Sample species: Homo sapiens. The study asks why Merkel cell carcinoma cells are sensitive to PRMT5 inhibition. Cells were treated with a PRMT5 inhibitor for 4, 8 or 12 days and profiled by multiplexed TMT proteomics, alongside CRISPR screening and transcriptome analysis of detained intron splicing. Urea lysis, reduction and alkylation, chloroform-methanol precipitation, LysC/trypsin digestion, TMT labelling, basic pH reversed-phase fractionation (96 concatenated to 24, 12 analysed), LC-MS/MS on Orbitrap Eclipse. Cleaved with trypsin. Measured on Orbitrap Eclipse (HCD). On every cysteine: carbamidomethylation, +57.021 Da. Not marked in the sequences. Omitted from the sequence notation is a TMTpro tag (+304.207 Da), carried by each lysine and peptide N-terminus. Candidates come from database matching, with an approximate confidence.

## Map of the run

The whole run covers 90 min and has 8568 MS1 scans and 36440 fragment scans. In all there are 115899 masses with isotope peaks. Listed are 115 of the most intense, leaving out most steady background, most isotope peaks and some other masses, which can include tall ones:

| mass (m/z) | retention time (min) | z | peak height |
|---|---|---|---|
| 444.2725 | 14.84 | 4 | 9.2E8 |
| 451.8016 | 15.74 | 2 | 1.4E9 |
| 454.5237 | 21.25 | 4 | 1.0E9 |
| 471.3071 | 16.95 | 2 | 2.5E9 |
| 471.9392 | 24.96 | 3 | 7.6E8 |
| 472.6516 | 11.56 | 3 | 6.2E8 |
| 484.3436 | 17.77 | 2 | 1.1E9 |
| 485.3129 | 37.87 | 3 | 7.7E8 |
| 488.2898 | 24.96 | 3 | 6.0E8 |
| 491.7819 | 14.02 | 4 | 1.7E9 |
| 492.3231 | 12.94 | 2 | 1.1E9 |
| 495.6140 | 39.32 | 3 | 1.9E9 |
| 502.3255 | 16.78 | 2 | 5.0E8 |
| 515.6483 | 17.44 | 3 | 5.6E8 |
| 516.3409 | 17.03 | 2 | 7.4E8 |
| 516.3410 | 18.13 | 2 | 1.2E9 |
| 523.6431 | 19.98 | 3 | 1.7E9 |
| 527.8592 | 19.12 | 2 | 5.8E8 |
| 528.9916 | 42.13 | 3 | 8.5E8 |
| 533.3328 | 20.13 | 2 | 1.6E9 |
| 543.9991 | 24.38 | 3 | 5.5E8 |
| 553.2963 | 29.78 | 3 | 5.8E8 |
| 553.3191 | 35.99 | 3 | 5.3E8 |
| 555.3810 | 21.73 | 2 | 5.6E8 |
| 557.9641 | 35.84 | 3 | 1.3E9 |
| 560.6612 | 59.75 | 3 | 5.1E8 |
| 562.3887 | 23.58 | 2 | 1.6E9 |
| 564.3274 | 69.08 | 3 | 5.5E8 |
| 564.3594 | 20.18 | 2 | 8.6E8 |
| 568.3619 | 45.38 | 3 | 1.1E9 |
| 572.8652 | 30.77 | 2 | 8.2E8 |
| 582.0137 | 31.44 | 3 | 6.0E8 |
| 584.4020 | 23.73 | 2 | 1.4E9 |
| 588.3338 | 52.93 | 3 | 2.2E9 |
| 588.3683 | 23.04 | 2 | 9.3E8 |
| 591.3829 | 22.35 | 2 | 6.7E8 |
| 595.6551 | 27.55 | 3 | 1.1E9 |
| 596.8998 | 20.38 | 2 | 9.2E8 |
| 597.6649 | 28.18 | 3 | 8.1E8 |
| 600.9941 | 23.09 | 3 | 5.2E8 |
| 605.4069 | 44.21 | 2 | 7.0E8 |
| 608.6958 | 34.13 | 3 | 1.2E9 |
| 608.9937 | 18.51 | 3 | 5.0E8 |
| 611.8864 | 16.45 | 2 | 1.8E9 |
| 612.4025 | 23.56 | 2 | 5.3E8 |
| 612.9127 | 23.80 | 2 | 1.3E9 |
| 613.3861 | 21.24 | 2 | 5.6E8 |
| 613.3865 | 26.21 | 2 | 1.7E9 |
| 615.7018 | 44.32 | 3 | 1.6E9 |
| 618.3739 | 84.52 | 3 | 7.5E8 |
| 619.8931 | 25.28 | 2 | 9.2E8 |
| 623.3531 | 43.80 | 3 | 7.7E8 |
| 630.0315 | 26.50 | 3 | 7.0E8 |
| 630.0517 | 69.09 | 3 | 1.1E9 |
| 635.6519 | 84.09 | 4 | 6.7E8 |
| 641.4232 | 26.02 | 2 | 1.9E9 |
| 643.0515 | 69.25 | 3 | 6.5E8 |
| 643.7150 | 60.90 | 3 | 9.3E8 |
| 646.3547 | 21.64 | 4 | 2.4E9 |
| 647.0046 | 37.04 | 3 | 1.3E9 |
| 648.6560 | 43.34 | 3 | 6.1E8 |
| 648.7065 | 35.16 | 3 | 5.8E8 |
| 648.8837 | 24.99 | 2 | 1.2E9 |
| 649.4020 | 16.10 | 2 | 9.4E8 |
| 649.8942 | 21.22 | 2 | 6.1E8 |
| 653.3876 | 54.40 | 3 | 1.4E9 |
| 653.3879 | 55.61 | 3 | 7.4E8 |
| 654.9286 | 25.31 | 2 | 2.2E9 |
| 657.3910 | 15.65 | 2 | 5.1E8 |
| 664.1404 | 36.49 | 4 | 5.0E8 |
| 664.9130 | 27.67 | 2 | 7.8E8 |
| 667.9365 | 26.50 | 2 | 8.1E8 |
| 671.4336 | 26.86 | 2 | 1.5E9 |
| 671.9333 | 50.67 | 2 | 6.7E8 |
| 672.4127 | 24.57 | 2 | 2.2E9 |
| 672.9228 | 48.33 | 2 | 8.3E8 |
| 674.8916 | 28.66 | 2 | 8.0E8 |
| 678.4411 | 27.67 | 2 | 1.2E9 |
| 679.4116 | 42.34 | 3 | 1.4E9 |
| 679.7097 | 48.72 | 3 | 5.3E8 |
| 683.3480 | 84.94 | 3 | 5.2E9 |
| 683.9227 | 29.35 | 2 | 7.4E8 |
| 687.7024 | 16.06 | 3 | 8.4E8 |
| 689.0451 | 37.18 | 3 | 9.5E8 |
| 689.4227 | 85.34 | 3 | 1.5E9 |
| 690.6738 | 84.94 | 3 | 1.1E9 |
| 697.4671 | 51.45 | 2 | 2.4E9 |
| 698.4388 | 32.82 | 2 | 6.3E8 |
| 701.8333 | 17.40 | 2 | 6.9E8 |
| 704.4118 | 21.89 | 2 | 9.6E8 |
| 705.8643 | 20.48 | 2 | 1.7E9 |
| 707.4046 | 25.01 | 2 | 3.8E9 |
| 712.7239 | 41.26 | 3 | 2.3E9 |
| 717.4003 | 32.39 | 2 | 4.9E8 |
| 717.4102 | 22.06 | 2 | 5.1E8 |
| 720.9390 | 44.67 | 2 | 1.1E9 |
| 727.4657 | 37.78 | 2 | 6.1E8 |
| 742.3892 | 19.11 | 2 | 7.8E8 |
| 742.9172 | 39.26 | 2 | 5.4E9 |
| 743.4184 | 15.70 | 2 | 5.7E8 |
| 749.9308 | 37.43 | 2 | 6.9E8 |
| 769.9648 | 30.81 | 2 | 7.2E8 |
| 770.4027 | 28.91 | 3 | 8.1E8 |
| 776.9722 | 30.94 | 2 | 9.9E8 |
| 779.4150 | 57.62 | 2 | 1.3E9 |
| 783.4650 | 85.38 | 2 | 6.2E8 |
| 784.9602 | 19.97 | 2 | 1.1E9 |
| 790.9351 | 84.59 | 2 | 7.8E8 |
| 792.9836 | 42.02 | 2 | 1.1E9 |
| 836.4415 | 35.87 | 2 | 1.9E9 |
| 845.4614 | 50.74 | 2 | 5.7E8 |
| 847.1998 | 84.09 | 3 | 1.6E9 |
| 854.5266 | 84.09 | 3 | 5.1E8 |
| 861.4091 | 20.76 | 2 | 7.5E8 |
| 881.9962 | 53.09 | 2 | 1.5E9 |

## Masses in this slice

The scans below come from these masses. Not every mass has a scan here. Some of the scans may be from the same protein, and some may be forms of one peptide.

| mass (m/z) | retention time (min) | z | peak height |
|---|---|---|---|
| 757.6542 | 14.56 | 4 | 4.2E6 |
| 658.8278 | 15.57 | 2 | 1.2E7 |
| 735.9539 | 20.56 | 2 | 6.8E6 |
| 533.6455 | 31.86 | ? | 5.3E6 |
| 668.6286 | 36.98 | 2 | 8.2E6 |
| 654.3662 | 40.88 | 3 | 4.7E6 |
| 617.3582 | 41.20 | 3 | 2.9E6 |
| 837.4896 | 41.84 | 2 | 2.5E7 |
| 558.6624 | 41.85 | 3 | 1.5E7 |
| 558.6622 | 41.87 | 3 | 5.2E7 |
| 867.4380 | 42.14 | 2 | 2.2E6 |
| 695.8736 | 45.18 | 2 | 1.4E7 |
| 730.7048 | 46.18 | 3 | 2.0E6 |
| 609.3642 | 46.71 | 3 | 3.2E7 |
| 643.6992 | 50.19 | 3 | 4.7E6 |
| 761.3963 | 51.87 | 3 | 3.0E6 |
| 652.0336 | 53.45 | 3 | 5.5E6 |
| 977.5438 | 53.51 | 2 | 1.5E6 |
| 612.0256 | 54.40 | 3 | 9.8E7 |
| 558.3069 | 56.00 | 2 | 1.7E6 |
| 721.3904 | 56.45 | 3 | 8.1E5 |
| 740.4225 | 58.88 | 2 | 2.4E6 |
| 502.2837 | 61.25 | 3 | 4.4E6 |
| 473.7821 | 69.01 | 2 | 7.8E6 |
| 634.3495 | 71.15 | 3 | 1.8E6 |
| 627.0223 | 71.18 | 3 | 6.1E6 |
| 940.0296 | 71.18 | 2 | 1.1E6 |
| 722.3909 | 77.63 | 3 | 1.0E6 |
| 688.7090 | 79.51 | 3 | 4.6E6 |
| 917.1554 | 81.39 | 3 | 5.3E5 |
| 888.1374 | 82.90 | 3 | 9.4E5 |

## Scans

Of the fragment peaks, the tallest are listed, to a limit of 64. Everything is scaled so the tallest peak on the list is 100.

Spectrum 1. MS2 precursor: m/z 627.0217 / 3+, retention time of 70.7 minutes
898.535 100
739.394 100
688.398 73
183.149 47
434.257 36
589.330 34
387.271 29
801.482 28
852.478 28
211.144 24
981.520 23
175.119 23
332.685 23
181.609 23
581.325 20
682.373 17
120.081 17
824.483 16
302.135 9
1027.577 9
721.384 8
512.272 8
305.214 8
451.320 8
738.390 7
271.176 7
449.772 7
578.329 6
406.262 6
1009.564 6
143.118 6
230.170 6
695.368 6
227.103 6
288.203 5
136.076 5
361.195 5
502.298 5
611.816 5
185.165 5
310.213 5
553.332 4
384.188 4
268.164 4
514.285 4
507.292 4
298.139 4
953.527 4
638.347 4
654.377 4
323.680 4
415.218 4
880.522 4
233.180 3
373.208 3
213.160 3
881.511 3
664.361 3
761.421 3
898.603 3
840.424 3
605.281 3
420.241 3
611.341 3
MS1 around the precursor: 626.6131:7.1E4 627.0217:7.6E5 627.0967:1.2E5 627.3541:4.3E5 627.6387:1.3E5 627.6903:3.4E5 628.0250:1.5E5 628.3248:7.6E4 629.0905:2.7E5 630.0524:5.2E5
Top hit: EFTGLEPIVSDVIR, probability 0.99
Source protein: Cochlin (COCH, O43405)
Identified fragments: 898.535 [y8] | 739.394 [b4] | 688.398 [y6] | 183.149 [internal PI-CO] | 434.257 [b1] | 589.330 [y5] | 387.271 [y3] | 801.482 [y7] | 852.478 [b5] | 211.144 [internal PI] | 981.520 [b6] | 175.119 [y1] | 581.325 [b2] | 682.373 [b3] | 120.081 [immonium F] | 824.483 [a5] | 302.135 [internal VSD] | 1027.577 [y9] | 721.384 [b4-H2O] | 512.272 [internal PIVSD] | 305.214 [whole tag] | 271.176 [y2-NH3] | 449.772 [y8^2] | 406.262 [a1] | 1009.564 [y9-H2O] | 227.103 [internal EP] | 288.203 [y2] | 502.298 [y4] | 185.165 [internal IV-CO] | 310.213 [internal PIV] | 553.332 [a2] | 953.527 [a6] | 654.377 [a3] | 415.218 [internal IVSD] | 880.522 [y8-H2O] | 213.160 [internal IV] | 881.511 [y8-NH3] | 664.361 [b3-H2O] | 611.341 [internal PIVSDV]

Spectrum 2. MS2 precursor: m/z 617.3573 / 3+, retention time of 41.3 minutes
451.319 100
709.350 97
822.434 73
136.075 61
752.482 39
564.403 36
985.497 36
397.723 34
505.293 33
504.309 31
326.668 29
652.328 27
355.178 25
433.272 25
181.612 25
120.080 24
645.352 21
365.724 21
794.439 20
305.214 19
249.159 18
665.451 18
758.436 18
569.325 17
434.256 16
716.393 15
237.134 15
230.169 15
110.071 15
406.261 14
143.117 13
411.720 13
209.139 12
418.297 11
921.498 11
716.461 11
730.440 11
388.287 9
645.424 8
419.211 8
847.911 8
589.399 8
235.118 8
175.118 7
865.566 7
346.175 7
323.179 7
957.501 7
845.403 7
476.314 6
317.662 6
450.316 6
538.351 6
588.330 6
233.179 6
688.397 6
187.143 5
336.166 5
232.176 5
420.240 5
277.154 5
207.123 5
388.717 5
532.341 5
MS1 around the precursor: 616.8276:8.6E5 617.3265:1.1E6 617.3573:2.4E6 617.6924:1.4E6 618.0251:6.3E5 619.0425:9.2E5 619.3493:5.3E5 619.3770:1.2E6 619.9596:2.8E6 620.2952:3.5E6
Top hit: EAM[Oxidation]GIYISTLK, probability 0.99
Source protein: Activator of 90 kDa heat shock protein ATPase homolog 1 (AHSA1, O95433)
Identified fragments: 451.319 [y1] | 709.350 [b4] | 822.434 [b5] | 136.075 [immonium Y] | 752.482 [y4] | 564.403 [y2] | 985.497 [b6] | 505.293 [b2] | 652.328 [b3] | 645.352 [b4-CH4SO] | 794.439 [a5] | 305.214 [whole tag] | 249.159 [internal IY-CO] | 665.451 [y3] | 758.436 [b5-CH4SO] | 434.256 [b1] | 406.261 [a1] | 921.498 [b6-CH4SO] | 865.566 [y5] | 957.501 [a6] | 588.330 [b3-CH4SO] | 277.154 [internal IY]

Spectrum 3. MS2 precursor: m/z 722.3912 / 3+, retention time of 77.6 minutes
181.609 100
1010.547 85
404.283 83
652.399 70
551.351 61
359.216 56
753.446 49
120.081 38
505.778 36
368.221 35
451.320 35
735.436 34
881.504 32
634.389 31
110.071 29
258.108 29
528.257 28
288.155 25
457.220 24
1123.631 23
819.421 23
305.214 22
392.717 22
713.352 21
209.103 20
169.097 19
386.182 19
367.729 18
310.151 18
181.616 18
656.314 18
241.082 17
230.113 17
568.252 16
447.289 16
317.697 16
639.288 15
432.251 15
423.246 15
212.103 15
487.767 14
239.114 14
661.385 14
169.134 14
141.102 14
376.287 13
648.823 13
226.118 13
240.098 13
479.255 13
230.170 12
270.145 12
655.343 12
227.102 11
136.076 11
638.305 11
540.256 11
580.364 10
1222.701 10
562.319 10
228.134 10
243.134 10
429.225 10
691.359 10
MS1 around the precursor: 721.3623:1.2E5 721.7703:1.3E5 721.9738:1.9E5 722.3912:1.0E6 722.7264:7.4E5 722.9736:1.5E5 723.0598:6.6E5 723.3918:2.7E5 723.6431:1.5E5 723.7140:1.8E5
Top hit: VFTTQELVQAFTHAPAT, probability 0.99
Source protein: Activator of 90 kDa heat shock protein ATPase homolog 1 (AHSA1, O95433)
Identified fragments: 1010.547 [b6] | 404.283 [b1] | 652.399 [b3] | 551.351 [b2] | 753.446 [b4] | 120.081 [immonium F] | 735.436 [b4-H2O] | 881.504 [b5] | 634.389 [b3-H2O] | 110.071 [immonium H] | 288.155 [y3] | 457.220 [internal AFTH] | 1123.631 [b7] | 305.214 [whole tag] | 386.182 [internal FTH] | 310.151 [internal THA] | 376.287 [a1] | 270.145 [y3-H2O] | 1222.701 [b8]

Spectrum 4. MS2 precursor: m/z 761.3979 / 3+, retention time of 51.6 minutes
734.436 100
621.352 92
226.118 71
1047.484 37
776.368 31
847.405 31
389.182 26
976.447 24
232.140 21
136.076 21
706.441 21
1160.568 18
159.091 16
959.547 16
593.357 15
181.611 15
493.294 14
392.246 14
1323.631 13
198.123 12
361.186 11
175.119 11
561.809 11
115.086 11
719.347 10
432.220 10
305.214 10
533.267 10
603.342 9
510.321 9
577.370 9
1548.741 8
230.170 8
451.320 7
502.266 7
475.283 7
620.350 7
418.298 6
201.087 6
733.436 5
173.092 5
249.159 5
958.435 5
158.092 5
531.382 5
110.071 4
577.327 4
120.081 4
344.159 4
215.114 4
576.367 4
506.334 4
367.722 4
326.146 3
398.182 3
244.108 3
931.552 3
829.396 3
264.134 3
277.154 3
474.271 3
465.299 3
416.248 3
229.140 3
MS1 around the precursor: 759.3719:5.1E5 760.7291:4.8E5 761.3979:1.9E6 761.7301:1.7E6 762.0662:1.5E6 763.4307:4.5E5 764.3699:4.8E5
Top hit: STQIPQYLAEAGWTAEGR, probability 0.99
Source protein: Probable ATP-dependent RNA helicase DHX35 (DHX35, Q9H5Z1)
Identified fragments: 734.436 [b4] | 621.352 [b3] | 226.118 [internal PQ] | 1047.484 [y10] | 776.368 [y7] | 847.405 [y8] | 389.182 [internal PQY] | 976.447 [y9] | 232.140 [y2] | 136.076 [immonium Y] | 706.441 [a4] | 1160.568 [y11] | 159.091 [immonium W] | 959.547 [b6] | 593.357 [a3] | 493.294 [b2] | 392.246 [b1] | 1323.631 [y12] | 198.123 [internal PQ-CO] | 361.186 [y3] | 175.119 [y1] | 719.347 [y6] | 432.220 [y4] | 305.214 [whole tag] | 533.267 [y5] | 603.342 [b3-H2O] | 1548.741 [y14] | 502.266 [internal IPQY] | 475.283 [b2-H2O] | 201.087 [internal AE] | 173.092 [internal TA] | 249.159 [internal YL-CO] | 958.435 [y9-H2O] | 158.092 [y1-NH3] | 344.159 [y3-NH3] | 215.114 [y2-NH3] | 244.108 [internal GW] | 931.552 [a6] | 829.396 [y8-H2O] | 277.154 [internal YL] | 465.299 [a2]

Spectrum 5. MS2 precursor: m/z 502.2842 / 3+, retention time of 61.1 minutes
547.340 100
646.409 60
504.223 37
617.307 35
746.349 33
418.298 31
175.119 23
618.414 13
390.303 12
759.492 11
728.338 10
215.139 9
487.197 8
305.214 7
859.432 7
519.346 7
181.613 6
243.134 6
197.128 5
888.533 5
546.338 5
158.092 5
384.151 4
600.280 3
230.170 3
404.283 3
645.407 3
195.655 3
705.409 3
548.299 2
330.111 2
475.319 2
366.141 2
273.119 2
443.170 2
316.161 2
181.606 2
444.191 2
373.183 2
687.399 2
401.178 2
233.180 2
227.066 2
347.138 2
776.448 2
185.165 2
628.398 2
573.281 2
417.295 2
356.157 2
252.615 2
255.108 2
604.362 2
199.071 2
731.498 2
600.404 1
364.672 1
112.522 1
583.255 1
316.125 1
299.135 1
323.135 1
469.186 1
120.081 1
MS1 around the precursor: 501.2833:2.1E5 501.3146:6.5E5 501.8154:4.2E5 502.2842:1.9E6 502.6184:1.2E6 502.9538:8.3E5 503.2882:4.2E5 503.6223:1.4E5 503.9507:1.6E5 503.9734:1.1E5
Top hit: IEVIEIMT[Dehydrated]DR, probability 0.65 / IEVIEIMTD[Dehydrated]R, probability 0.25
Source protein: Heterogeneous nuclear ribonucleoprotein A1 (HNRNPA1, P09651) (or a close relative)
Identified fragments under the best match: 547.340 [b2] | 646.409 [b3] | 504.223 [y4] | 617.307 [y5] | 746.349 [y6] | 418.298 [b1] | 175.119 [y1] | 618.414 [a3] | 390.303 [a1] | 759.492 [b4] | 728.338 [y6-H2O] | 215.139 [internal IE-CO] | 487.197 [y4-NH3] | 305.214 [whole tag] | 859.432 [y7] | 519.346 [a2] | 243.134 [internal IE] | 888.533 [b5] | 158.092 [y1-NH3] | 600.280 [y5-NH3] | 330.111 [internal MT[Dehydrated]D] | 273.119 [y2-NH3] | 373.183 [y3] | 628.398 [b3-H2O] | 356.157 [y3-NH3] | 252.615 [y4^2] | 199.071 [internal T[Dehydrated]D] | 731.498 [a4] | 364.672 [y6-H2O^2]

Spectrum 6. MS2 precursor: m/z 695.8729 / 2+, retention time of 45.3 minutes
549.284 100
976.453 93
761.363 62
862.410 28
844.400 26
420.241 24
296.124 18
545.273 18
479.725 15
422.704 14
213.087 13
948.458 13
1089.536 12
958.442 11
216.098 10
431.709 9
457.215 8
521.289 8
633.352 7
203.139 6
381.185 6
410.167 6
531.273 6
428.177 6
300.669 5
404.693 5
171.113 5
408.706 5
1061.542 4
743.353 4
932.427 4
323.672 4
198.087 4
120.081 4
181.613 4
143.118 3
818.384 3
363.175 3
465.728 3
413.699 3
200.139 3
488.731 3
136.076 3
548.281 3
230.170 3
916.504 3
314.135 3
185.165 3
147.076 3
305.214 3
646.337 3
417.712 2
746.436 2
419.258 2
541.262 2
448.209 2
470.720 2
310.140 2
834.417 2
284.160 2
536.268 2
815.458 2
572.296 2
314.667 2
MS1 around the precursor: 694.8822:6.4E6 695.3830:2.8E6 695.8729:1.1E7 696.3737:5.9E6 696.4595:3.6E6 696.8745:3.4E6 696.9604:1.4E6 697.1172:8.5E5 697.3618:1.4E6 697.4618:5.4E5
Top hit: DEPDTNLVAL, probability 0.99
Source protein: Activator of 90 kDa heat shock protein ATPase homolog 1 (AHSA1, O95433)
Identified fragments: 549.284 [b2] | 976.453 [b6] | 761.363 [b4] | 862.410 [b5] | 844.400 [b5-H2O] | 420.241 [b1] | 296.124 [internal PDT-H2O] | 213.087 [internal PD] | 948.458 [a6] | 1089.536 [b7] | 958.442 [b6-H2O] | 216.098 [internal TN] | 521.289 [a2] | 203.139 [y2] | 531.273 [b2-H2O] | 428.177 [internal PDTN] | 171.113 [internal VA] | 1061.542 [a7] | 743.353 [b4-H2O] | 198.087 [internal TN-H2O] | 143.118 [internal VA-CO] | 314.135 [internal PDT] | 305.214 [whole tag] | 646.337 [b3] | 541.262 [internal PDTNL] | 834.417 [a5]

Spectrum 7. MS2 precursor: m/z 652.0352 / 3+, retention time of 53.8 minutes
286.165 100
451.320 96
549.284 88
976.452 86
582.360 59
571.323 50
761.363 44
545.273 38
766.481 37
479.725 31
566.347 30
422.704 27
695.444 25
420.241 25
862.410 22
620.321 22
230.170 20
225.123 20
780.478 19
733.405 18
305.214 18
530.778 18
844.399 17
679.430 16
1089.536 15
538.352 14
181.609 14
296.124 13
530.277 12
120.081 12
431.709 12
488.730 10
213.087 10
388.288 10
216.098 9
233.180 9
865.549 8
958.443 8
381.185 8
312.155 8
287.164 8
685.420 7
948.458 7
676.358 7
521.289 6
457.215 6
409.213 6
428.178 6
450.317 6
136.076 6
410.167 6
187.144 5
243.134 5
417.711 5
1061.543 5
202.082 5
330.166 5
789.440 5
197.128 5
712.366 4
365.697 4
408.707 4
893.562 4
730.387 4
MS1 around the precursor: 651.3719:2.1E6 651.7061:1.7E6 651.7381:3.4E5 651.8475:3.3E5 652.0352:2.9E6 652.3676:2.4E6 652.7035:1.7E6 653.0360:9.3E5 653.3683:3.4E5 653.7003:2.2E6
Relative to scan 6, the neutral mass is about 563.35 Da heavier. Shared peaks include that scan's b1, b2, b4, b5, b6 and b7. Shifted by that mass: scan 6's y2 to 766.481 (y4 here).
Top hit: DEPDTNLVALMK, probability 0.99
Source protein: Activator of 90 kDa heat shock protein ATPase homolog 1 (AHSA1, O95433)
Identified fragments: 451.320 [y1] | 549.284 [b2] | 976.452 [b6] | 582.360 [y2] | 761.363 [b4] | 766.481 [y4] | 695.444 [y3] | 420.241 [b1] | 862.410 [b5] | 305.214 [whole tag] | 844.399 [b5-H2O] | 1089.536 [b7] | 213.087 [internal PD] | 216.098 [internal TN] | 865.549 [y5] | 958.443 [b6-H2O] | 948.458 [a6] | 521.289 [a2] | 428.178 [internal PDTN] | 1061.543 [a7]

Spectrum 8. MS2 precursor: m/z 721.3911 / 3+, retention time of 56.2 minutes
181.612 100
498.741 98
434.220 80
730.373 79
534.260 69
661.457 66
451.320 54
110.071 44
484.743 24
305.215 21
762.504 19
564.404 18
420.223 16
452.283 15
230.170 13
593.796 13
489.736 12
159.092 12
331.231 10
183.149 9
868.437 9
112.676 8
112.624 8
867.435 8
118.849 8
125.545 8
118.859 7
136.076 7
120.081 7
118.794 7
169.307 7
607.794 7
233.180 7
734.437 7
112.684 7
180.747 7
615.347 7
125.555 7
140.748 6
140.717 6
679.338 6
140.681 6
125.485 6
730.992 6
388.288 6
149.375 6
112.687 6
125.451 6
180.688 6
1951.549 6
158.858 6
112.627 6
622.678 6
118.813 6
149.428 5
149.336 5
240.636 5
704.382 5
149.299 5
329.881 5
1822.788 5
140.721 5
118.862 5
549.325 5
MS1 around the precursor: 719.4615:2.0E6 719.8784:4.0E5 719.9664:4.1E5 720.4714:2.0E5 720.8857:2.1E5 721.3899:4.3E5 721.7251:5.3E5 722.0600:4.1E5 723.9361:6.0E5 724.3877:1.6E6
Top hit: FYDHEAFWTPLK, probability 0.99
Source protein: C2 domain-containing protein 3 (C2CD3, Q4AC94)
Identified fragments: 498.741 [b5^2] | 434.220 [b4^2] | 730.373 [b3] | 534.260 [b6^2] | 661.457 [y3] | 451.320 [y1] | 110.071 [immonium H] | 305.215 [whole tag] | 762.504 [y4] | 564.404 [y2] | 452.283 [b1] | 489.736 [b5-H2O^2] | 159.092 [immonium W] | 331.231 [y3^2] | 868.437 [b4 isotope] | 867.435 [b4] | 136.076 [immonium Y] | 120.081 [immonium F] | 607.794 [b7^2] | 615.347 [b2]

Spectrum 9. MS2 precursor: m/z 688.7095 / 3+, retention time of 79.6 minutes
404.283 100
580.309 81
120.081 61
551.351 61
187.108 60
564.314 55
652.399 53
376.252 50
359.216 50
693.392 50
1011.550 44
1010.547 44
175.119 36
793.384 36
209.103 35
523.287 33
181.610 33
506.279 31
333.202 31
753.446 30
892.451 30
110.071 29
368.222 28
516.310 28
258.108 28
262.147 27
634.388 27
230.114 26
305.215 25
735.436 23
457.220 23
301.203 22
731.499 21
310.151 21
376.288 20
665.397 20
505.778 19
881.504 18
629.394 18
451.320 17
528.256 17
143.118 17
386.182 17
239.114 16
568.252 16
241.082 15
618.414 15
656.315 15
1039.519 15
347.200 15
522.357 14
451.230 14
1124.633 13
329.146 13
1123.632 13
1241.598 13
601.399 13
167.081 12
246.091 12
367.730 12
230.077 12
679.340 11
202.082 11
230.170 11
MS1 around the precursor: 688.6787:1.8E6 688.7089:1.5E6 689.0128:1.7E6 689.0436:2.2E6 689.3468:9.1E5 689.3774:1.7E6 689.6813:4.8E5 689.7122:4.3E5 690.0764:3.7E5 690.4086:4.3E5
Against scan 3, the neutral mass is about 101.05 Da lighter. Shared peaks include scan 3's b1, b2, b3, b4, b5, b6 and b7. Moved by the same mass: scan 3's y3 to 187.108 (y2 here).
Top hit: VFTTQELVQAFTHAPA, probability 0.99
Source protein: Activator of 90 kDa heat shock protein ATPase homolog 1 (AHSA1, O95433)
Identified fragments: 404.283 [b1] | 120.081 [immonium F] | 551.351 [b2] | 187.108 [y2] | 652.399 [b3] | 1011.550 [b6 isotope] | 1010.547 [b6] | 753.446 [b4] | 110.071 [immonium H] | 634.388 [b3-H2O] | 305.215 [whole tag] | 735.436 [b4-H2O] | 457.220 [internal AFTH] | 310.151 [internal THA] | 376.288 [a1] | 881.504 [b5] | 386.182 [internal FTH] | 1124.633 [b7 isotope] | 1123.632 [b7]

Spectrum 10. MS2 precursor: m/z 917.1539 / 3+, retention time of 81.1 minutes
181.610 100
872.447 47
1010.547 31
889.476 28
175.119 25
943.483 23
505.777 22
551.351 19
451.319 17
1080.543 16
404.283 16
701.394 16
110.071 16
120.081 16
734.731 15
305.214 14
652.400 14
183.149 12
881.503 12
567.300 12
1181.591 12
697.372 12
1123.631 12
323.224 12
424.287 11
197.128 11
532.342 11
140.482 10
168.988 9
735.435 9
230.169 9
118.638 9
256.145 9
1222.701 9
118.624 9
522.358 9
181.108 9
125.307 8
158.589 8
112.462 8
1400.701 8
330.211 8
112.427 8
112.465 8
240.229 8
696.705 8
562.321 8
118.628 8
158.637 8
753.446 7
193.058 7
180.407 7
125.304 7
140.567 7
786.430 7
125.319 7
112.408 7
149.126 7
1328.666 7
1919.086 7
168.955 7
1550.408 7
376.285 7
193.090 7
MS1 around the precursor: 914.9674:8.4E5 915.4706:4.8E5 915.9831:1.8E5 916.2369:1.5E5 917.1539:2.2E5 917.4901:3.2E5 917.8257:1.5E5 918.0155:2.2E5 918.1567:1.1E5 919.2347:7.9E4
Relative to scan 3, the neutral mass is about 584.29 Da heavier. Recurring here: that scan's b1, b2, b3, b4, b5, b6, b7 and b8. Moved by the same mass: that scan's y3 to 872.447 (y8 here).
Top hit: VFTTQELVQAFTHAPATLEADR, probability 0.99
Source protein: Activator of 90 kDa heat shock protein ATPase homolog 1 (AHSA1, O95433)
Identified fragments: 872.447 [y8] | 1010.547 [b6] | 175.119 [y1] | 943.483 [y9] | 551.351 [b2] | 1080.543 [y10] | 404.283 [b1] | 110.071 [immonium H] | 120.081 [immonium F] | 305.214 [whole tag] | 652.400 [b3] | 881.503 [b5] | 1181.591 [y11] | 1123.631 [b7] | 735.435 [b4-H2O] | 1222.701 [b8] | 753.446 [b4] | 1328.666 [y12] | 376.285 [a1]

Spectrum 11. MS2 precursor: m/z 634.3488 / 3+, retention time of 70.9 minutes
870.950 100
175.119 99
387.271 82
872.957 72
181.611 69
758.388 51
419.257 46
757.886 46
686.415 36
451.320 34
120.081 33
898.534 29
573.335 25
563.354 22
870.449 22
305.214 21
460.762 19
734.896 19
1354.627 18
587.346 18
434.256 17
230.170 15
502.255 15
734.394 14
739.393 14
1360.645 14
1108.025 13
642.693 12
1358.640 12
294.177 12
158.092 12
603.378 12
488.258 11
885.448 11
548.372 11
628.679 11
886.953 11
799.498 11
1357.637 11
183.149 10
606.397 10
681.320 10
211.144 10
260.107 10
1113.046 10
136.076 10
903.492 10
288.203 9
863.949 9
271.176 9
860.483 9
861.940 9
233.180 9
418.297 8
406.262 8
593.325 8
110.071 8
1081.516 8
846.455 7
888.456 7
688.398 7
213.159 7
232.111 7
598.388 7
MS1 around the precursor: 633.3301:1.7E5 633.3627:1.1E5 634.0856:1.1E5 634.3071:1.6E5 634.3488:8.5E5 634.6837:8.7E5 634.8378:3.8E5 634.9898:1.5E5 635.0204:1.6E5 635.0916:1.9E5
Against scan 1, the neutral mass is about 21.98 Da heavier. Shared peaks include scan 1's b1, b4, y1, y2, y3, y6 and y8.
Top hit: EFTGLEPIVSDVIR + a sodium ion in place of a proton (+21.982 Da) (site open), probability 0.90
Source protein: Cochlin (COCH, O43405)
Identified fragments: 175.119 [y1] | 387.271 [y3] | 120.081 [immonium F] | 898.534 [y8] | 305.214 [whole tag] | 734.896 [y13^2 isotope] | 434.256 [b1] | 734.394 [y13^2] | 739.393 [b4] | 158.092 [y1-NH3] | 628.679 [p-NH3^3] | 288.203 [y2] | 271.176 [y2-NH3] | 406.262 [a1] | 688.398 [y6]

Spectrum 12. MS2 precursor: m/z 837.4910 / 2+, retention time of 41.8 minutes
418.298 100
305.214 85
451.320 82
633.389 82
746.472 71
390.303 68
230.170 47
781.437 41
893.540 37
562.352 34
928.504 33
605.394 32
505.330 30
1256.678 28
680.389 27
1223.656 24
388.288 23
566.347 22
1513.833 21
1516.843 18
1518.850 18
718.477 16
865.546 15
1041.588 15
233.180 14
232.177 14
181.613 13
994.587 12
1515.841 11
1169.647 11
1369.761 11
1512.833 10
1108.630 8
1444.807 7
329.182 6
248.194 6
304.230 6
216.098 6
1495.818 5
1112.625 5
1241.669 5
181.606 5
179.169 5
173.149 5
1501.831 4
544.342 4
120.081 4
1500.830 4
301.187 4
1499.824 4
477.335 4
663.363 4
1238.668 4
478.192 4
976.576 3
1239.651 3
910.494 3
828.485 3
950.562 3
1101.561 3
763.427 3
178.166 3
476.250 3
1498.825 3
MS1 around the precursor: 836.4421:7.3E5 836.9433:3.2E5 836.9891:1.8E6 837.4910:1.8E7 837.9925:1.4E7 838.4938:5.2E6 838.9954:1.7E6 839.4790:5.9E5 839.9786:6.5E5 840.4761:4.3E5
Top hit: ISGALFTNDK, probability 0.99
Source protein: Structural maintenance of chromosomes flexible hinge domain-containing protein 1 (SMCHD1, A6NHR9)
Identified fragments: 418.298 [b1] | 305.214 [whole tag] | 451.320 [y1] | 633.389 [b4] | 746.472 [b5] | 390.303 [a1] | 781.437 [y4] | 893.540 [b6] | 562.352 [b3] | 928.504 [y5] | 605.394 [a4] | 505.330 [b2] | 1256.678 [y9] | 680.389 [y3] | 1223.656 [b9] | 566.347 [y2] | 718.477 [a5] | 865.546 [a6] | 1041.588 [y6] | 994.587 [b7] | 1169.647 [y8] | 1108.630 [b8] | 329.182 [internal SGAL] | 216.098 [internal TN] | 1112.625 [y7] | 544.342 [b3-H2O] | 120.081 [immonium F] | 477.335 [a2] | 663.363 [y3-NH3] | 1238.668 [y9-H2O] | 478.192 [internal FTND] | 976.576 [b7-H2O] | 1239.651 [y9-NH3] | 910.494 [y5-H2O] | 828.485 [p-H2O^2] | 763.427 [y4-H2O] | 476.250 [internal LFTN]

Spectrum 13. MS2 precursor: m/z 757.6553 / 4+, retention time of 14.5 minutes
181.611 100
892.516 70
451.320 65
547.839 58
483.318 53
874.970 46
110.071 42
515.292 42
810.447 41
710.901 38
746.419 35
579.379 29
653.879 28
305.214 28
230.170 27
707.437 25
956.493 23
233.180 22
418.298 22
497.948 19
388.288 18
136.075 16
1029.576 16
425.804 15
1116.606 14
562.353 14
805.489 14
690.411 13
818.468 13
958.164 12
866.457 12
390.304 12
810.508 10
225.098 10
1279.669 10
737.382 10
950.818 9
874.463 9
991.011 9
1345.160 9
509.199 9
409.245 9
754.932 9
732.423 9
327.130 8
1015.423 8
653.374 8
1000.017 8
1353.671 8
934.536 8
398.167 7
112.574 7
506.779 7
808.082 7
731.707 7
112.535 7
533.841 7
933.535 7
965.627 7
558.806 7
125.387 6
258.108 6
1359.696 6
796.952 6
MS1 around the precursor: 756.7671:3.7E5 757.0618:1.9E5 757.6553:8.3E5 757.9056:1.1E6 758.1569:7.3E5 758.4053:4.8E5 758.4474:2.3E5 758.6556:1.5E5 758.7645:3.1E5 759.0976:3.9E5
Top hit: IKDEPDNAQEYSHGQQQK, probability 0.99
Source protein: Zinc finger MYM-type protein 4 (ZMYM4, Q5VZL5)
Identified fragments: 892.516 [y5] | 451.320 [y1] | 547.839 [b4^2] | 483.318 [b3^2] | 874.970 [b10^2] | 110.071 [immonium H] | 515.292 [y6^2] | 810.447 [b9^2] | 710.901 [b7^2] | 746.419 [b8^2] | 579.379 [y2] | 653.879 [b6^2] | 305.214 [whole tag] | 707.437 [y3] | 956.493 [b11^2] | 418.298 [b1] | 136.075 [immonium Y] | 1029.576 [y6] | 425.804 [b2^2] | 1116.606 [y7] | 562.353 [y2-NH3] | 690.411 [y3-NH3] | 818.468 [y4-NH3] | 866.457 [b10-NH3^2] | 390.304 [a1] | 225.098 [internal SH] | 1279.669 [y8] | 991.011 [b12-H2O^2] | 327.130 [internal PDN] | 1000.017 [b12^2] | 398.167 [internal PDNA] | 506.779 [y6-NH3^2] | 731.707 [b14^3] | 965.627 [b3] | 558.806 [y7^2] | 258.108 [internal QE]

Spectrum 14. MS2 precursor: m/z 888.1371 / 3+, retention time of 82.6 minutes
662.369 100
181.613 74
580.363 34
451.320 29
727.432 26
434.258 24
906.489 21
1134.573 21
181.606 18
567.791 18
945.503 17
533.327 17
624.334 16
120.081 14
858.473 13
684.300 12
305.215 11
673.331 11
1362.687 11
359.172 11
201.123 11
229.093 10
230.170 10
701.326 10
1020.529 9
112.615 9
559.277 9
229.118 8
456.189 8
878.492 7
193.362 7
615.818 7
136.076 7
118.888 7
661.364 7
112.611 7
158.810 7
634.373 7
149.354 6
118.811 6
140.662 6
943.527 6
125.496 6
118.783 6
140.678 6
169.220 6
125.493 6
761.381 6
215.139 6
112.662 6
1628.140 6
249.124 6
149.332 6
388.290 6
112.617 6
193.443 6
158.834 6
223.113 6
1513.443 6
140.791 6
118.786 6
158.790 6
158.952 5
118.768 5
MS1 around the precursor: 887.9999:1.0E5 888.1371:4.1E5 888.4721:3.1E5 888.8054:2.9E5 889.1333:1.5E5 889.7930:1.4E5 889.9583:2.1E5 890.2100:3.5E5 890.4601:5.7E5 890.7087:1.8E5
Top hit: EVEPFNNIDIEISMFEK, probability 0.99
Source protein: Structural maintenance of chromosomes flexible hinge domain-containing protein 1 (SMCHD1, A6NHR9)
Identified fragments: 662.369 [b3] | 580.363 [y2] | 451.320 [y1] | 727.432 [y3] | 434.258 [b1] | 906.489 [b5] | 1134.573 [b7] | 945.503 [y5] | 533.327 [b2] | 120.081 [immonium F] | 858.473 [y4] | 305.215 [whole tag] | 1362.687 [b9] | 359.172 [internal PFN] | 201.123 [internal IS] | 229.093 [internal NN] | 701.326 [internal PFNNID] | 1020.529 [b6] | 229.118 [internal VE] | 878.492 [a5] | 634.373 [a3]

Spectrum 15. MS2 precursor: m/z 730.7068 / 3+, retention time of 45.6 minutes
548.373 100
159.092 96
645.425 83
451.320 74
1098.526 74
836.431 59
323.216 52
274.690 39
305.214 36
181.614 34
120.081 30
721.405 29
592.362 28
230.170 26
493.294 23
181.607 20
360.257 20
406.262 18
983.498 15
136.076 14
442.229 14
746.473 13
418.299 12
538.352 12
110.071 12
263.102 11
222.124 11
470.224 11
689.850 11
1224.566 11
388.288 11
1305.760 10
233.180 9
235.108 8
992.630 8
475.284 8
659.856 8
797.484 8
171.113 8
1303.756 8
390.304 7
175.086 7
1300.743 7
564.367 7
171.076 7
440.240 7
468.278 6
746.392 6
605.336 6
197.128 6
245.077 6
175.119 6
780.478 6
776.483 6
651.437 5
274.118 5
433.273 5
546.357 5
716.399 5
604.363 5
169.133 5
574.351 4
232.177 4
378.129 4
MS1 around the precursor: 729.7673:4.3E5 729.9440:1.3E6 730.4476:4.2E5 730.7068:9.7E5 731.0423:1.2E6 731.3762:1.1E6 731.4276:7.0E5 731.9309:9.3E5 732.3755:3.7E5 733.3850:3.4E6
Top hit: TSVEDFDWCTPPK, probability 0.99
Source protein: Structural maintenance of chromosomes flexible hinge domain-containing protein 1 (SMCHD1, A6NHR9)
Identified fragments: 548.373 [y2] | 159.092 [immonium W] | 645.425 [y3] | 451.320 [y1] | 1098.526 [b7] | 836.431 [b5] | 323.216 [y3^2] | 274.690 [y2^2] | 305.214 [whole tag] | 120.081 [immonium F] | 721.405 [b4] | 592.362 [b3] | 493.294 [b2] | 406.262 [b1] | 983.498 [b6] | 746.473 [y4] | 263.102 [internal DF] | 235.108 [internal DF-CO] | 475.284 [b2-H2O] | 564.367 [a3] | 245.077 [internal ED] | 574.351 [b3-H2O] | 378.129 [internal DFD]

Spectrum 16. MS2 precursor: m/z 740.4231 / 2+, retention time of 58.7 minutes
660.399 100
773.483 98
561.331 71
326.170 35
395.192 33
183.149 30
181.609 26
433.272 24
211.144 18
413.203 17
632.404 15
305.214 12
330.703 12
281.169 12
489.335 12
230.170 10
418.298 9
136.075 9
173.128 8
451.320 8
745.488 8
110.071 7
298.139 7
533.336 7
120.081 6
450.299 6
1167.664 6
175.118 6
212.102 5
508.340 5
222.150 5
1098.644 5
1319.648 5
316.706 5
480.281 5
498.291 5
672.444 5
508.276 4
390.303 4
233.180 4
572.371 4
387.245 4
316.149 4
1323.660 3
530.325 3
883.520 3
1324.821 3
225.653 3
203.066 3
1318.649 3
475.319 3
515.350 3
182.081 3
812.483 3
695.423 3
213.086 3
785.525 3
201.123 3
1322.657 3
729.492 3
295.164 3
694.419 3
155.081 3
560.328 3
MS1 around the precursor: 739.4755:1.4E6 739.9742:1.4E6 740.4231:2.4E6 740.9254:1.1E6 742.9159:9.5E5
Top hit: QQVLPLDSIY, probability 0.99
Source protein: Structural maintenance of chromosomes flexible hinge domain-containing protein 1 (SMCHD1, A6NHR9)
Identified fragments: 660.399 [b3] | 773.483 [b4] | 561.331 [b2] | 326.170 [internal PLD] | 183.149 [internal LP-CO] | 433.272 [b1] | 211.144 [internal LP] | 413.203 [internal PLDS] | 632.404 [a3] | 305.214 [whole tag] | 136.075 [immonium Y] | 173.128 [internal SI-CO] | 745.488 [a4] | 298.139 [internal LDS-H2O] | 533.336 [a2] | 1167.664 [b8-H2O] | 1098.644 [b7] | 316.149 [internal LDS] | 203.066 [internal DS] | 182.081 [y1] | 201.123 [internal SI] | 295.164 [y2]

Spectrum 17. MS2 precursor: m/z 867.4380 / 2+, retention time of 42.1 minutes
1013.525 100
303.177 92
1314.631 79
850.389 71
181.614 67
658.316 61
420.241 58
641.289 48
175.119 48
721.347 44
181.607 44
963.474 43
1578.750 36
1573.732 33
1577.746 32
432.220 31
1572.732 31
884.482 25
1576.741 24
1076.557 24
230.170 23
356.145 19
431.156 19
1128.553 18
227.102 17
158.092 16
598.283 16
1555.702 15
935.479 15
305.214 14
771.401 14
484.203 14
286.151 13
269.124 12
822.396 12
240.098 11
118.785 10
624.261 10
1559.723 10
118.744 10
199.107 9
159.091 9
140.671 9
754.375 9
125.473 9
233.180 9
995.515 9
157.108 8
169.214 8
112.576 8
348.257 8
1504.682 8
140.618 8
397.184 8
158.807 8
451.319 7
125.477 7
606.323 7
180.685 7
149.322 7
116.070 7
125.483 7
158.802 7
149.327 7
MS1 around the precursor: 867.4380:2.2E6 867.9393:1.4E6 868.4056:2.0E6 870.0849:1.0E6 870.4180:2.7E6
Top hit: DWDEIIPEEQR, probability 0.99
Source protein: Chromodomain-helicase-DNA-binding protein 2 (CHD2, O14647)
Identified fragments: 1013.525 [y8] | 303.177 [y2] | 1314.631 [y10] | 850.389 [b4] | 658.316 [y5] | 420.241 [b1] | 641.289 [y5-NH3] | 175.119 [y1] | 721.347 [b3] | 963.474 [b5] | 432.220 [y3] | 884.482 [y7] | 1076.557 [b6] | 356.145 [internal PEE] | 431.156 [internal WDE] | 1128.553 [y9] | 227.102 [internal PE] | 158.092 [y1-NH3] | 935.479 [a5] | 305.214 [whole tag] | 771.401 [y6] | 484.203 [internal PEEQ] | 286.151 [y2-NH3] | 822.396 [a4] | 199.107 [internal PE-CO] | 159.091 [immonium W] | 754.375 [y6-NH3] | 995.515 [y8-H2O] | 157.108 [y1-H2O] | 606.323 [b2]

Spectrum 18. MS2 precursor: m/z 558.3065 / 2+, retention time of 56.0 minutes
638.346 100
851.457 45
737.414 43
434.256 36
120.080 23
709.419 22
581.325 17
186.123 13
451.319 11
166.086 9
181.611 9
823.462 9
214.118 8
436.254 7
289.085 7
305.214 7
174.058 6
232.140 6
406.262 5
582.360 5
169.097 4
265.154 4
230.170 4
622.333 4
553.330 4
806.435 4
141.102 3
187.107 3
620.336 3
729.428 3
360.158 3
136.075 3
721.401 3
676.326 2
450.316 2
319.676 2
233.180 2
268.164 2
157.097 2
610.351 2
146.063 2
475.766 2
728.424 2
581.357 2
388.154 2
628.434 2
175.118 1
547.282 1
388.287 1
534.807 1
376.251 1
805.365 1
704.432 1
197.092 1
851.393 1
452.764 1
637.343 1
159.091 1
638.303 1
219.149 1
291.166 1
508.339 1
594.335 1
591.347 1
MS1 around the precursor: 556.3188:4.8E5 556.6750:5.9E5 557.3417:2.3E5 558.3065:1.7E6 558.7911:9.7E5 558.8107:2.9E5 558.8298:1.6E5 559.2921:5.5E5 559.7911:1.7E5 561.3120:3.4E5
Top hit: EFGVNVF, probability 0.99
Source protein: Cochlin (COCH, O43405)
Identified fragments: 638.346 [b3] | 851.457 [b5] | 737.414 [b4] | 434.256 [b1] | 120.080 [immonium F] | 709.419 [a4] | 581.325 [b2] | 186.123 [internal VN-CO] | 166.086 [y1] | 823.462 [a5] | 214.118 [internal VN] | 305.214 [whole tag] | 406.262 [a1] | 265.154 [y2] | 553.330 [a2] | 620.336 [b3-H2O] | 157.097 [internal GV] | 610.351 [a3]

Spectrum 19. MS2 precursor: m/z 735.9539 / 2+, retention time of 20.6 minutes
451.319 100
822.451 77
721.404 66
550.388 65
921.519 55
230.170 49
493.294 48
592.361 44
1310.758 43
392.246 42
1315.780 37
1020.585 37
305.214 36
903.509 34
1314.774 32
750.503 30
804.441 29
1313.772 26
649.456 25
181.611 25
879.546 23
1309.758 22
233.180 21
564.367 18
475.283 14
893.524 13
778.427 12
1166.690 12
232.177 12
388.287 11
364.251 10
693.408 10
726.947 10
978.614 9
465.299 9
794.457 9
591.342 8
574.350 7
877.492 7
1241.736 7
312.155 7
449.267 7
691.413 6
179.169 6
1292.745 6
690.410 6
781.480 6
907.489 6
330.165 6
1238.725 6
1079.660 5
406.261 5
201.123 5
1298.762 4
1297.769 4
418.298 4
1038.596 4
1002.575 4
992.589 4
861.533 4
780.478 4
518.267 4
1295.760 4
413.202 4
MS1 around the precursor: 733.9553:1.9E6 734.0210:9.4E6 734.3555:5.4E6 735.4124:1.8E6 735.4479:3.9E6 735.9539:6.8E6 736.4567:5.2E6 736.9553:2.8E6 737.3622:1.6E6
Top hit: STVETVVK, probability 0.99
Source protein: Probable ATP-dependent RNA helicase DHX35 (DHX35, Q9H5Z1)
Identified fragments: 451.319 [y1] | 822.451 [b5] | 721.404 [b4] | 550.388 [y2] | 921.519 [b6] | 493.294 [b2] | 592.361 [b3] | 392.246 [b1] | 1020.585 [b7] | 305.214 [whole tag] | 903.509 [b6-H2O] | 750.503 [y4] | 804.441 [b5-H2O] | 649.456 [y3] | 879.546 [y5] | 564.367 [a3] | 475.283 [b2-H2O] | 893.524 [a6] | 364.251 [a1] | 693.408 [a4] | 726.947 [p-H2O^2] | 978.614 [y6] | 465.299 [a2] | 794.457 [a5] | 574.350 [b3-H2O] | 312.155 [internal TVE-H2O] | 330.165 [internal TVE] | 1079.660 [y7] | 201.123 [internal TV] | 1002.575 [b7-H2O] | 992.589 [a7] | 861.533 [y5-H2O]

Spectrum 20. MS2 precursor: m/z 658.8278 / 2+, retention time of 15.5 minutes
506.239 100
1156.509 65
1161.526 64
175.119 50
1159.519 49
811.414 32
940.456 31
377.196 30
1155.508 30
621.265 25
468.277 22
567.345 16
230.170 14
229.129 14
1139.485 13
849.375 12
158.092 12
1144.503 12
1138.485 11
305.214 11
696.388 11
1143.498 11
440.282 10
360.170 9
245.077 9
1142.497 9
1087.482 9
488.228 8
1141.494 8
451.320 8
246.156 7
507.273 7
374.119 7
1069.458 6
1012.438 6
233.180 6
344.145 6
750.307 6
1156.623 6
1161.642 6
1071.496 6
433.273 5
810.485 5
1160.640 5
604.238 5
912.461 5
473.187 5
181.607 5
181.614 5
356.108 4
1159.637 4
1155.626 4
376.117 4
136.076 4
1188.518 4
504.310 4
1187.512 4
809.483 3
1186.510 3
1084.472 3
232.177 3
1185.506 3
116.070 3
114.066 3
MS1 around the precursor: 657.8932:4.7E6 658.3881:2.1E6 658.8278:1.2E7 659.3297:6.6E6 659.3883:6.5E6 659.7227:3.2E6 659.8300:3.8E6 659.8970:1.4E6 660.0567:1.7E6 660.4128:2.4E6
Top hit: YVEDEMAR, probability 0.99
Source protein: Structural maintenance of chromosomes flexible hinge domain-containing protein 1 (SMCHD1, A6NHR9)
Identified fragments: 506.239 [y4] | 175.119 [y1] | 811.414 [b4] | 940.456 [b5] | 377.196 [y3] | 621.265 [y5] | 468.277 [b1] | 567.345 [b2] | 229.129 [y2-NH3] | 849.375 [y7] | 158.092 [y1-NH3] | 305.214 [whole tag] | 696.388 [b3] | 440.282 [a1] | 360.170 [y3-NH3] | 245.077 [internal ED] | 488.228 [y4-H2O] | 246.156 [y2] | 374.119 [internal EDE] | 344.145 [internal VED] | 750.307 [y6] | 1071.496 [b6] | 604.238 [y5-NH3] | 912.461 [a5] | 473.187 [internal VEDE] | 356.108 [internal EDE-H2O] | 376.117 [internal DEM] | 136.076 [immonium Y]

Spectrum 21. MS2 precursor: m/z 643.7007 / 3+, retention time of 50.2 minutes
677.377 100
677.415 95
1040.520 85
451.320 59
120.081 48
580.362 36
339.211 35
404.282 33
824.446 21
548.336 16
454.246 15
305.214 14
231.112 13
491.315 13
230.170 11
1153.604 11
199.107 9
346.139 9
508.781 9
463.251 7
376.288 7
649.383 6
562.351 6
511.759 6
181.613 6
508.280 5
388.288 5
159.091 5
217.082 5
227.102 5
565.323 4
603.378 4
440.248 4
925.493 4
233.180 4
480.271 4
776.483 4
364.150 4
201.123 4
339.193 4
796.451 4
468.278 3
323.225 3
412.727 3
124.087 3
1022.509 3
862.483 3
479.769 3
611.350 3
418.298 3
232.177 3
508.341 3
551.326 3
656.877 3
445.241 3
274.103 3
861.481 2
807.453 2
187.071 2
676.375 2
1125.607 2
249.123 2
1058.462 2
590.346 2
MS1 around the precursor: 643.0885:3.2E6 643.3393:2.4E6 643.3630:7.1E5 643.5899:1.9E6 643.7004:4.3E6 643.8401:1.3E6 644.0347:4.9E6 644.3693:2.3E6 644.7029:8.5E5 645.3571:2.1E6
Top hit: VSGEFTDLVPEK, probability 0.99
Source protein: Activator of 90 kDa heat shock protein ATPase homolog 1 (AHSA1, O95433)
Identified fragments: 677.377 [b4] | 677.415 [y3] | 1040.520 [b7] | 451.320 [y1] | 120.081 [immonium F] | 580.362 [y2] | 339.211 [y3^2] | 404.282 [b1] | 824.446 [b5] | 548.336 [b3] | 305.214 [whole tag] | 231.112 [internal FT-H2O] | 491.315 [b2] | 1153.604 [b8] | 199.107 [internal PE-CO] | 346.139 [internal FTD-H2O] | 376.288 [a1] | 649.383 [a4] | 562.351 [y2-H2O] | 217.082 [internal TD] | 227.102 [internal PE] | 925.493 [b6] | 776.483 [y4] | 364.150 [internal FTD] | 796.451 [a5] | 1022.509 [b7-H2O] | 274.103 [internal SGE] | 187.071 [internal GE] | 1125.607 [a8] | 249.123 [internal FT]

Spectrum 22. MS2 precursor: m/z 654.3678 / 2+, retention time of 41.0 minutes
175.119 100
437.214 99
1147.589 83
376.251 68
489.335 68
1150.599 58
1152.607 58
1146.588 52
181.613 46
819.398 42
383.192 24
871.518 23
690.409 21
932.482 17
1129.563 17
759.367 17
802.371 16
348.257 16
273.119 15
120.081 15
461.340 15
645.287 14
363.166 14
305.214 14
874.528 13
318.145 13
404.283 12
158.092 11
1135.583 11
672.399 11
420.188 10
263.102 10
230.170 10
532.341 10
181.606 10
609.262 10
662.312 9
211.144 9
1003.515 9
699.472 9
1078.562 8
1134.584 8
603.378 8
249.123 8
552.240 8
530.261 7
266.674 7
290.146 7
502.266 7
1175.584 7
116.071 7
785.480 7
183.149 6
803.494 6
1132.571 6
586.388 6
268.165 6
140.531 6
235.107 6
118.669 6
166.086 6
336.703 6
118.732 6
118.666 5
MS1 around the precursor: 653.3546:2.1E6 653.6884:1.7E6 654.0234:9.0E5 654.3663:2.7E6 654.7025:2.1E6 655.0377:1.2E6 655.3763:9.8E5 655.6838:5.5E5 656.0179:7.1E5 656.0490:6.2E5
Top hit: ALPLGDFDR, probability 0.99
Source protein: Stomatin-like protein 1 (STOML1, Q9UBI4)
Identified fragments: 175.119 [y1] | 437.214 [y3] | 376.251 [b1] | 489.335 [b2] | 819.398 [y7] | 383.192 [internal PLGD] | 871.518 [b6] | 932.482 [y8] | 802.371 [y7-NH3] | 348.257 [a1] | 273.119 [y2-NH3] | 120.081 [immonium F] | 461.340 [a2] | 645.287 [internal PLGDFD] | 305.214 [whole tag] | 158.092 [y1-NH3] | 420.188 [y3-NH3] | 263.102 [internal DF] | 609.262 [y5] | 211.144 [internal LP] | 699.472 [b4] | 552.240 [y4] | 530.261 [internal PLGDF] | 290.146 [y2] | 183.149 [internal LP-CO] | 586.388 [b3] | 268.165 [internal PLG] | 235.107 [internal DF-CO]

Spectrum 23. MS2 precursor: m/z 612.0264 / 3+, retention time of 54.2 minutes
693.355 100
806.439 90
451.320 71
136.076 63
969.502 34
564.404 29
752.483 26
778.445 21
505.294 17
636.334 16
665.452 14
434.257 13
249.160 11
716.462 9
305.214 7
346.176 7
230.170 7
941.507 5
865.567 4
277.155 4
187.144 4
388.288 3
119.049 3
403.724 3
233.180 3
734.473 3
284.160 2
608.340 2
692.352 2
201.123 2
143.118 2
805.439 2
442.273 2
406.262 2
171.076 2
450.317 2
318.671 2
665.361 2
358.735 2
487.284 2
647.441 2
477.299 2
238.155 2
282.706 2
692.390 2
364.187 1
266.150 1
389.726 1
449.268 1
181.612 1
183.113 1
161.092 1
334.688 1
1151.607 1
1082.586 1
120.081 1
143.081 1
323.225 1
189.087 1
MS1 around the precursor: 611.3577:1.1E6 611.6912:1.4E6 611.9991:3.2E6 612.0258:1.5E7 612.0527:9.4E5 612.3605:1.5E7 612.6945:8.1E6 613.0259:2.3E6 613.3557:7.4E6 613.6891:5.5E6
Compared with scan 2, the neutral mass is about 15.99 Da lighter. The peaks in common include scan 2's b1, b2, y1, y2, y3, y4 and y5. Moved by the same mass: that scan's b3 to 636.334, b4 to 693.355, b5 to 806.439, b6 to 969.502.
Top hit: EAMGIYISTLK, probability 0.99
Source protein: Activator of 90 kDa heat shock protein ATPase homolog 1 (AHSA1, O95433)
Identified fragments: 693.355 [b4] | 806.439 [b5] | 451.320 [y1] | 136.076 [immonium Y] | 969.502 [b6] | 564.404 [y2] | 752.483 [y4] | 778.445 [a5] | 505.294 [b2] | 636.334 [b3] | 665.452 [y3] | 434.257 [b1] | 249.160 [internal IY-CO] | 305.214 [whole tag] | 346.176 [internal YIS-H2O] | 941.507 [a6] | 865.567 [y5] | 277.155 [internal IY] | 734.473 [y4-H2O] | 608.340 [a3] | 201.123 [internal IS] | 406.262 [a1] | 171.076 [internal ST-H2O] | 665.361 [a4] | 487.284 [b2-H2O] | 647.441 [y3-H2O] | 477.299 [a2] | 282.706 [y2^2] | 692.390 [y10-NH3^2] | 364.187 [internal YIS] | 183.113 [internal IS-H2O] | 161.092 [internal ST-CO] | 1151.607 [b8-H2O] | 1082.586 [b7] | 189.087 [internal ST]

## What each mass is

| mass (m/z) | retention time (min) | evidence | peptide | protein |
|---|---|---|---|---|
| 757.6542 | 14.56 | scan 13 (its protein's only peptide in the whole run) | IKDEPDNAQEYSHGQQQK | ZMYM4 (rests on one peptide) |
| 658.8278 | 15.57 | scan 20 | YVEDEMAR | SMCHD1 |
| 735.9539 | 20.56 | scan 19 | STVETVVK | DHX35 |
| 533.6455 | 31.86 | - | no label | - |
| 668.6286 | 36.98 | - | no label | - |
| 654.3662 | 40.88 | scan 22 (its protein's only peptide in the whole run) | ALPLGDFDR | STOML1 (rests on one peptide) |
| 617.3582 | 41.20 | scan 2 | EAM[Oxidation]GIYISTLK | AHSA1 |
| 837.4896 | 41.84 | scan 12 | ISGALFTNDK | SMCHD1 |
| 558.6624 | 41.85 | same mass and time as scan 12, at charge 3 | ISGALFTNDK | SMCHD1 |
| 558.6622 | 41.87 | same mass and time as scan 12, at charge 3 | ISGALFTNDK | SMCHD1 |
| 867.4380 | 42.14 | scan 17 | DWDEIIPEEQR | CHD2 |
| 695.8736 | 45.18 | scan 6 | DEPDTNLVAL | AHSA1 |
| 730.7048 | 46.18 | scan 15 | TSVEDFDWCTPPK | SMCHD1 |
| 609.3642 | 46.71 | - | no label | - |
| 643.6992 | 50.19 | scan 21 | VSGEFTDLVPEK | AHSA1 |
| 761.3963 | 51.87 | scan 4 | STQIPQYLAEAGWTAEGR | DHX35 |
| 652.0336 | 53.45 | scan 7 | DEPDTNLVALMK | AHSA1 |
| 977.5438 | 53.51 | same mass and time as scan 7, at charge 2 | DEPDTNLVALMK | AHSA1 |
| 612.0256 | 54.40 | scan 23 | EAMGIYISTLK | AHSA1 |
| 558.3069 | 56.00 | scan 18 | EFGVNVF | COCH |
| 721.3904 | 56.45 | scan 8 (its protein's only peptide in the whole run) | FYDHEAFWTPLK | C2CD3 (rests on one peptide) |
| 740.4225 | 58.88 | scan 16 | QQVLPLDSIY | SMCHD1 |
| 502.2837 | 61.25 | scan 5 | IEVIEIMT[Dehydrated]DR (site uncertain) | HNRNPA1 (or a close relative) |
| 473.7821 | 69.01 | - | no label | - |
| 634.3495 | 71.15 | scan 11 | EFTGLEPIVSDVIR with a sodium ion in place of a proton (+21.982 Da) (unlocalised) | COCH |
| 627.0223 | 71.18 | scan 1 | EFTGLEPIVSDVIR | COCH |
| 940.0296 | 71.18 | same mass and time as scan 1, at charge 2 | EFTGLEPIVSDVIR | COCH |
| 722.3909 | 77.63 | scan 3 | VFTTQELVQAFTHAPAT | AHSA1 |
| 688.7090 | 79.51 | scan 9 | VFTTQELVQAFTHAPA | AHSA1 |
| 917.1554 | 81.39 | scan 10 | VFTTQELVQAFTHAPATLEADR | AHSA1 |
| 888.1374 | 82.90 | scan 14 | EVEPFNNIDIEISMFEK | SMCHD1 |

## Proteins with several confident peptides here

- Scans 1, 11 and 18: 2 peptides of Cochlin (COCH, O43405). These scans cover residues 291-297 and 526-539 of its 550 residues.
- Scans 2, 3, 6, 7, 9, 10, 21 and 23: 7 peptides of Activator of 90 kDa heat shock protein ATPase homolog 1 (AHSA1, O95433). These scans cover residues 126-137, 146-156, 225-246 and 257-268 of its 338 residues.
- Scans 4 and 19: 2 peptides of Probable ATP-dependent RNA helicase DHX35 (DHX35, Q9H5Z1). These scans cover residues 84-101 and 260-267 of its 703 residues.
- Scans 12, 14, 15, 16 and 20: 5 peptides of Structural maintenance of chromosomes flexible hinge domain-containing protein 1 (SMCHD1, A6NHR9). These scans cover residues 367-383, 484-496, 509-518, 681-688 and 1771-1780 of its 2005 residues.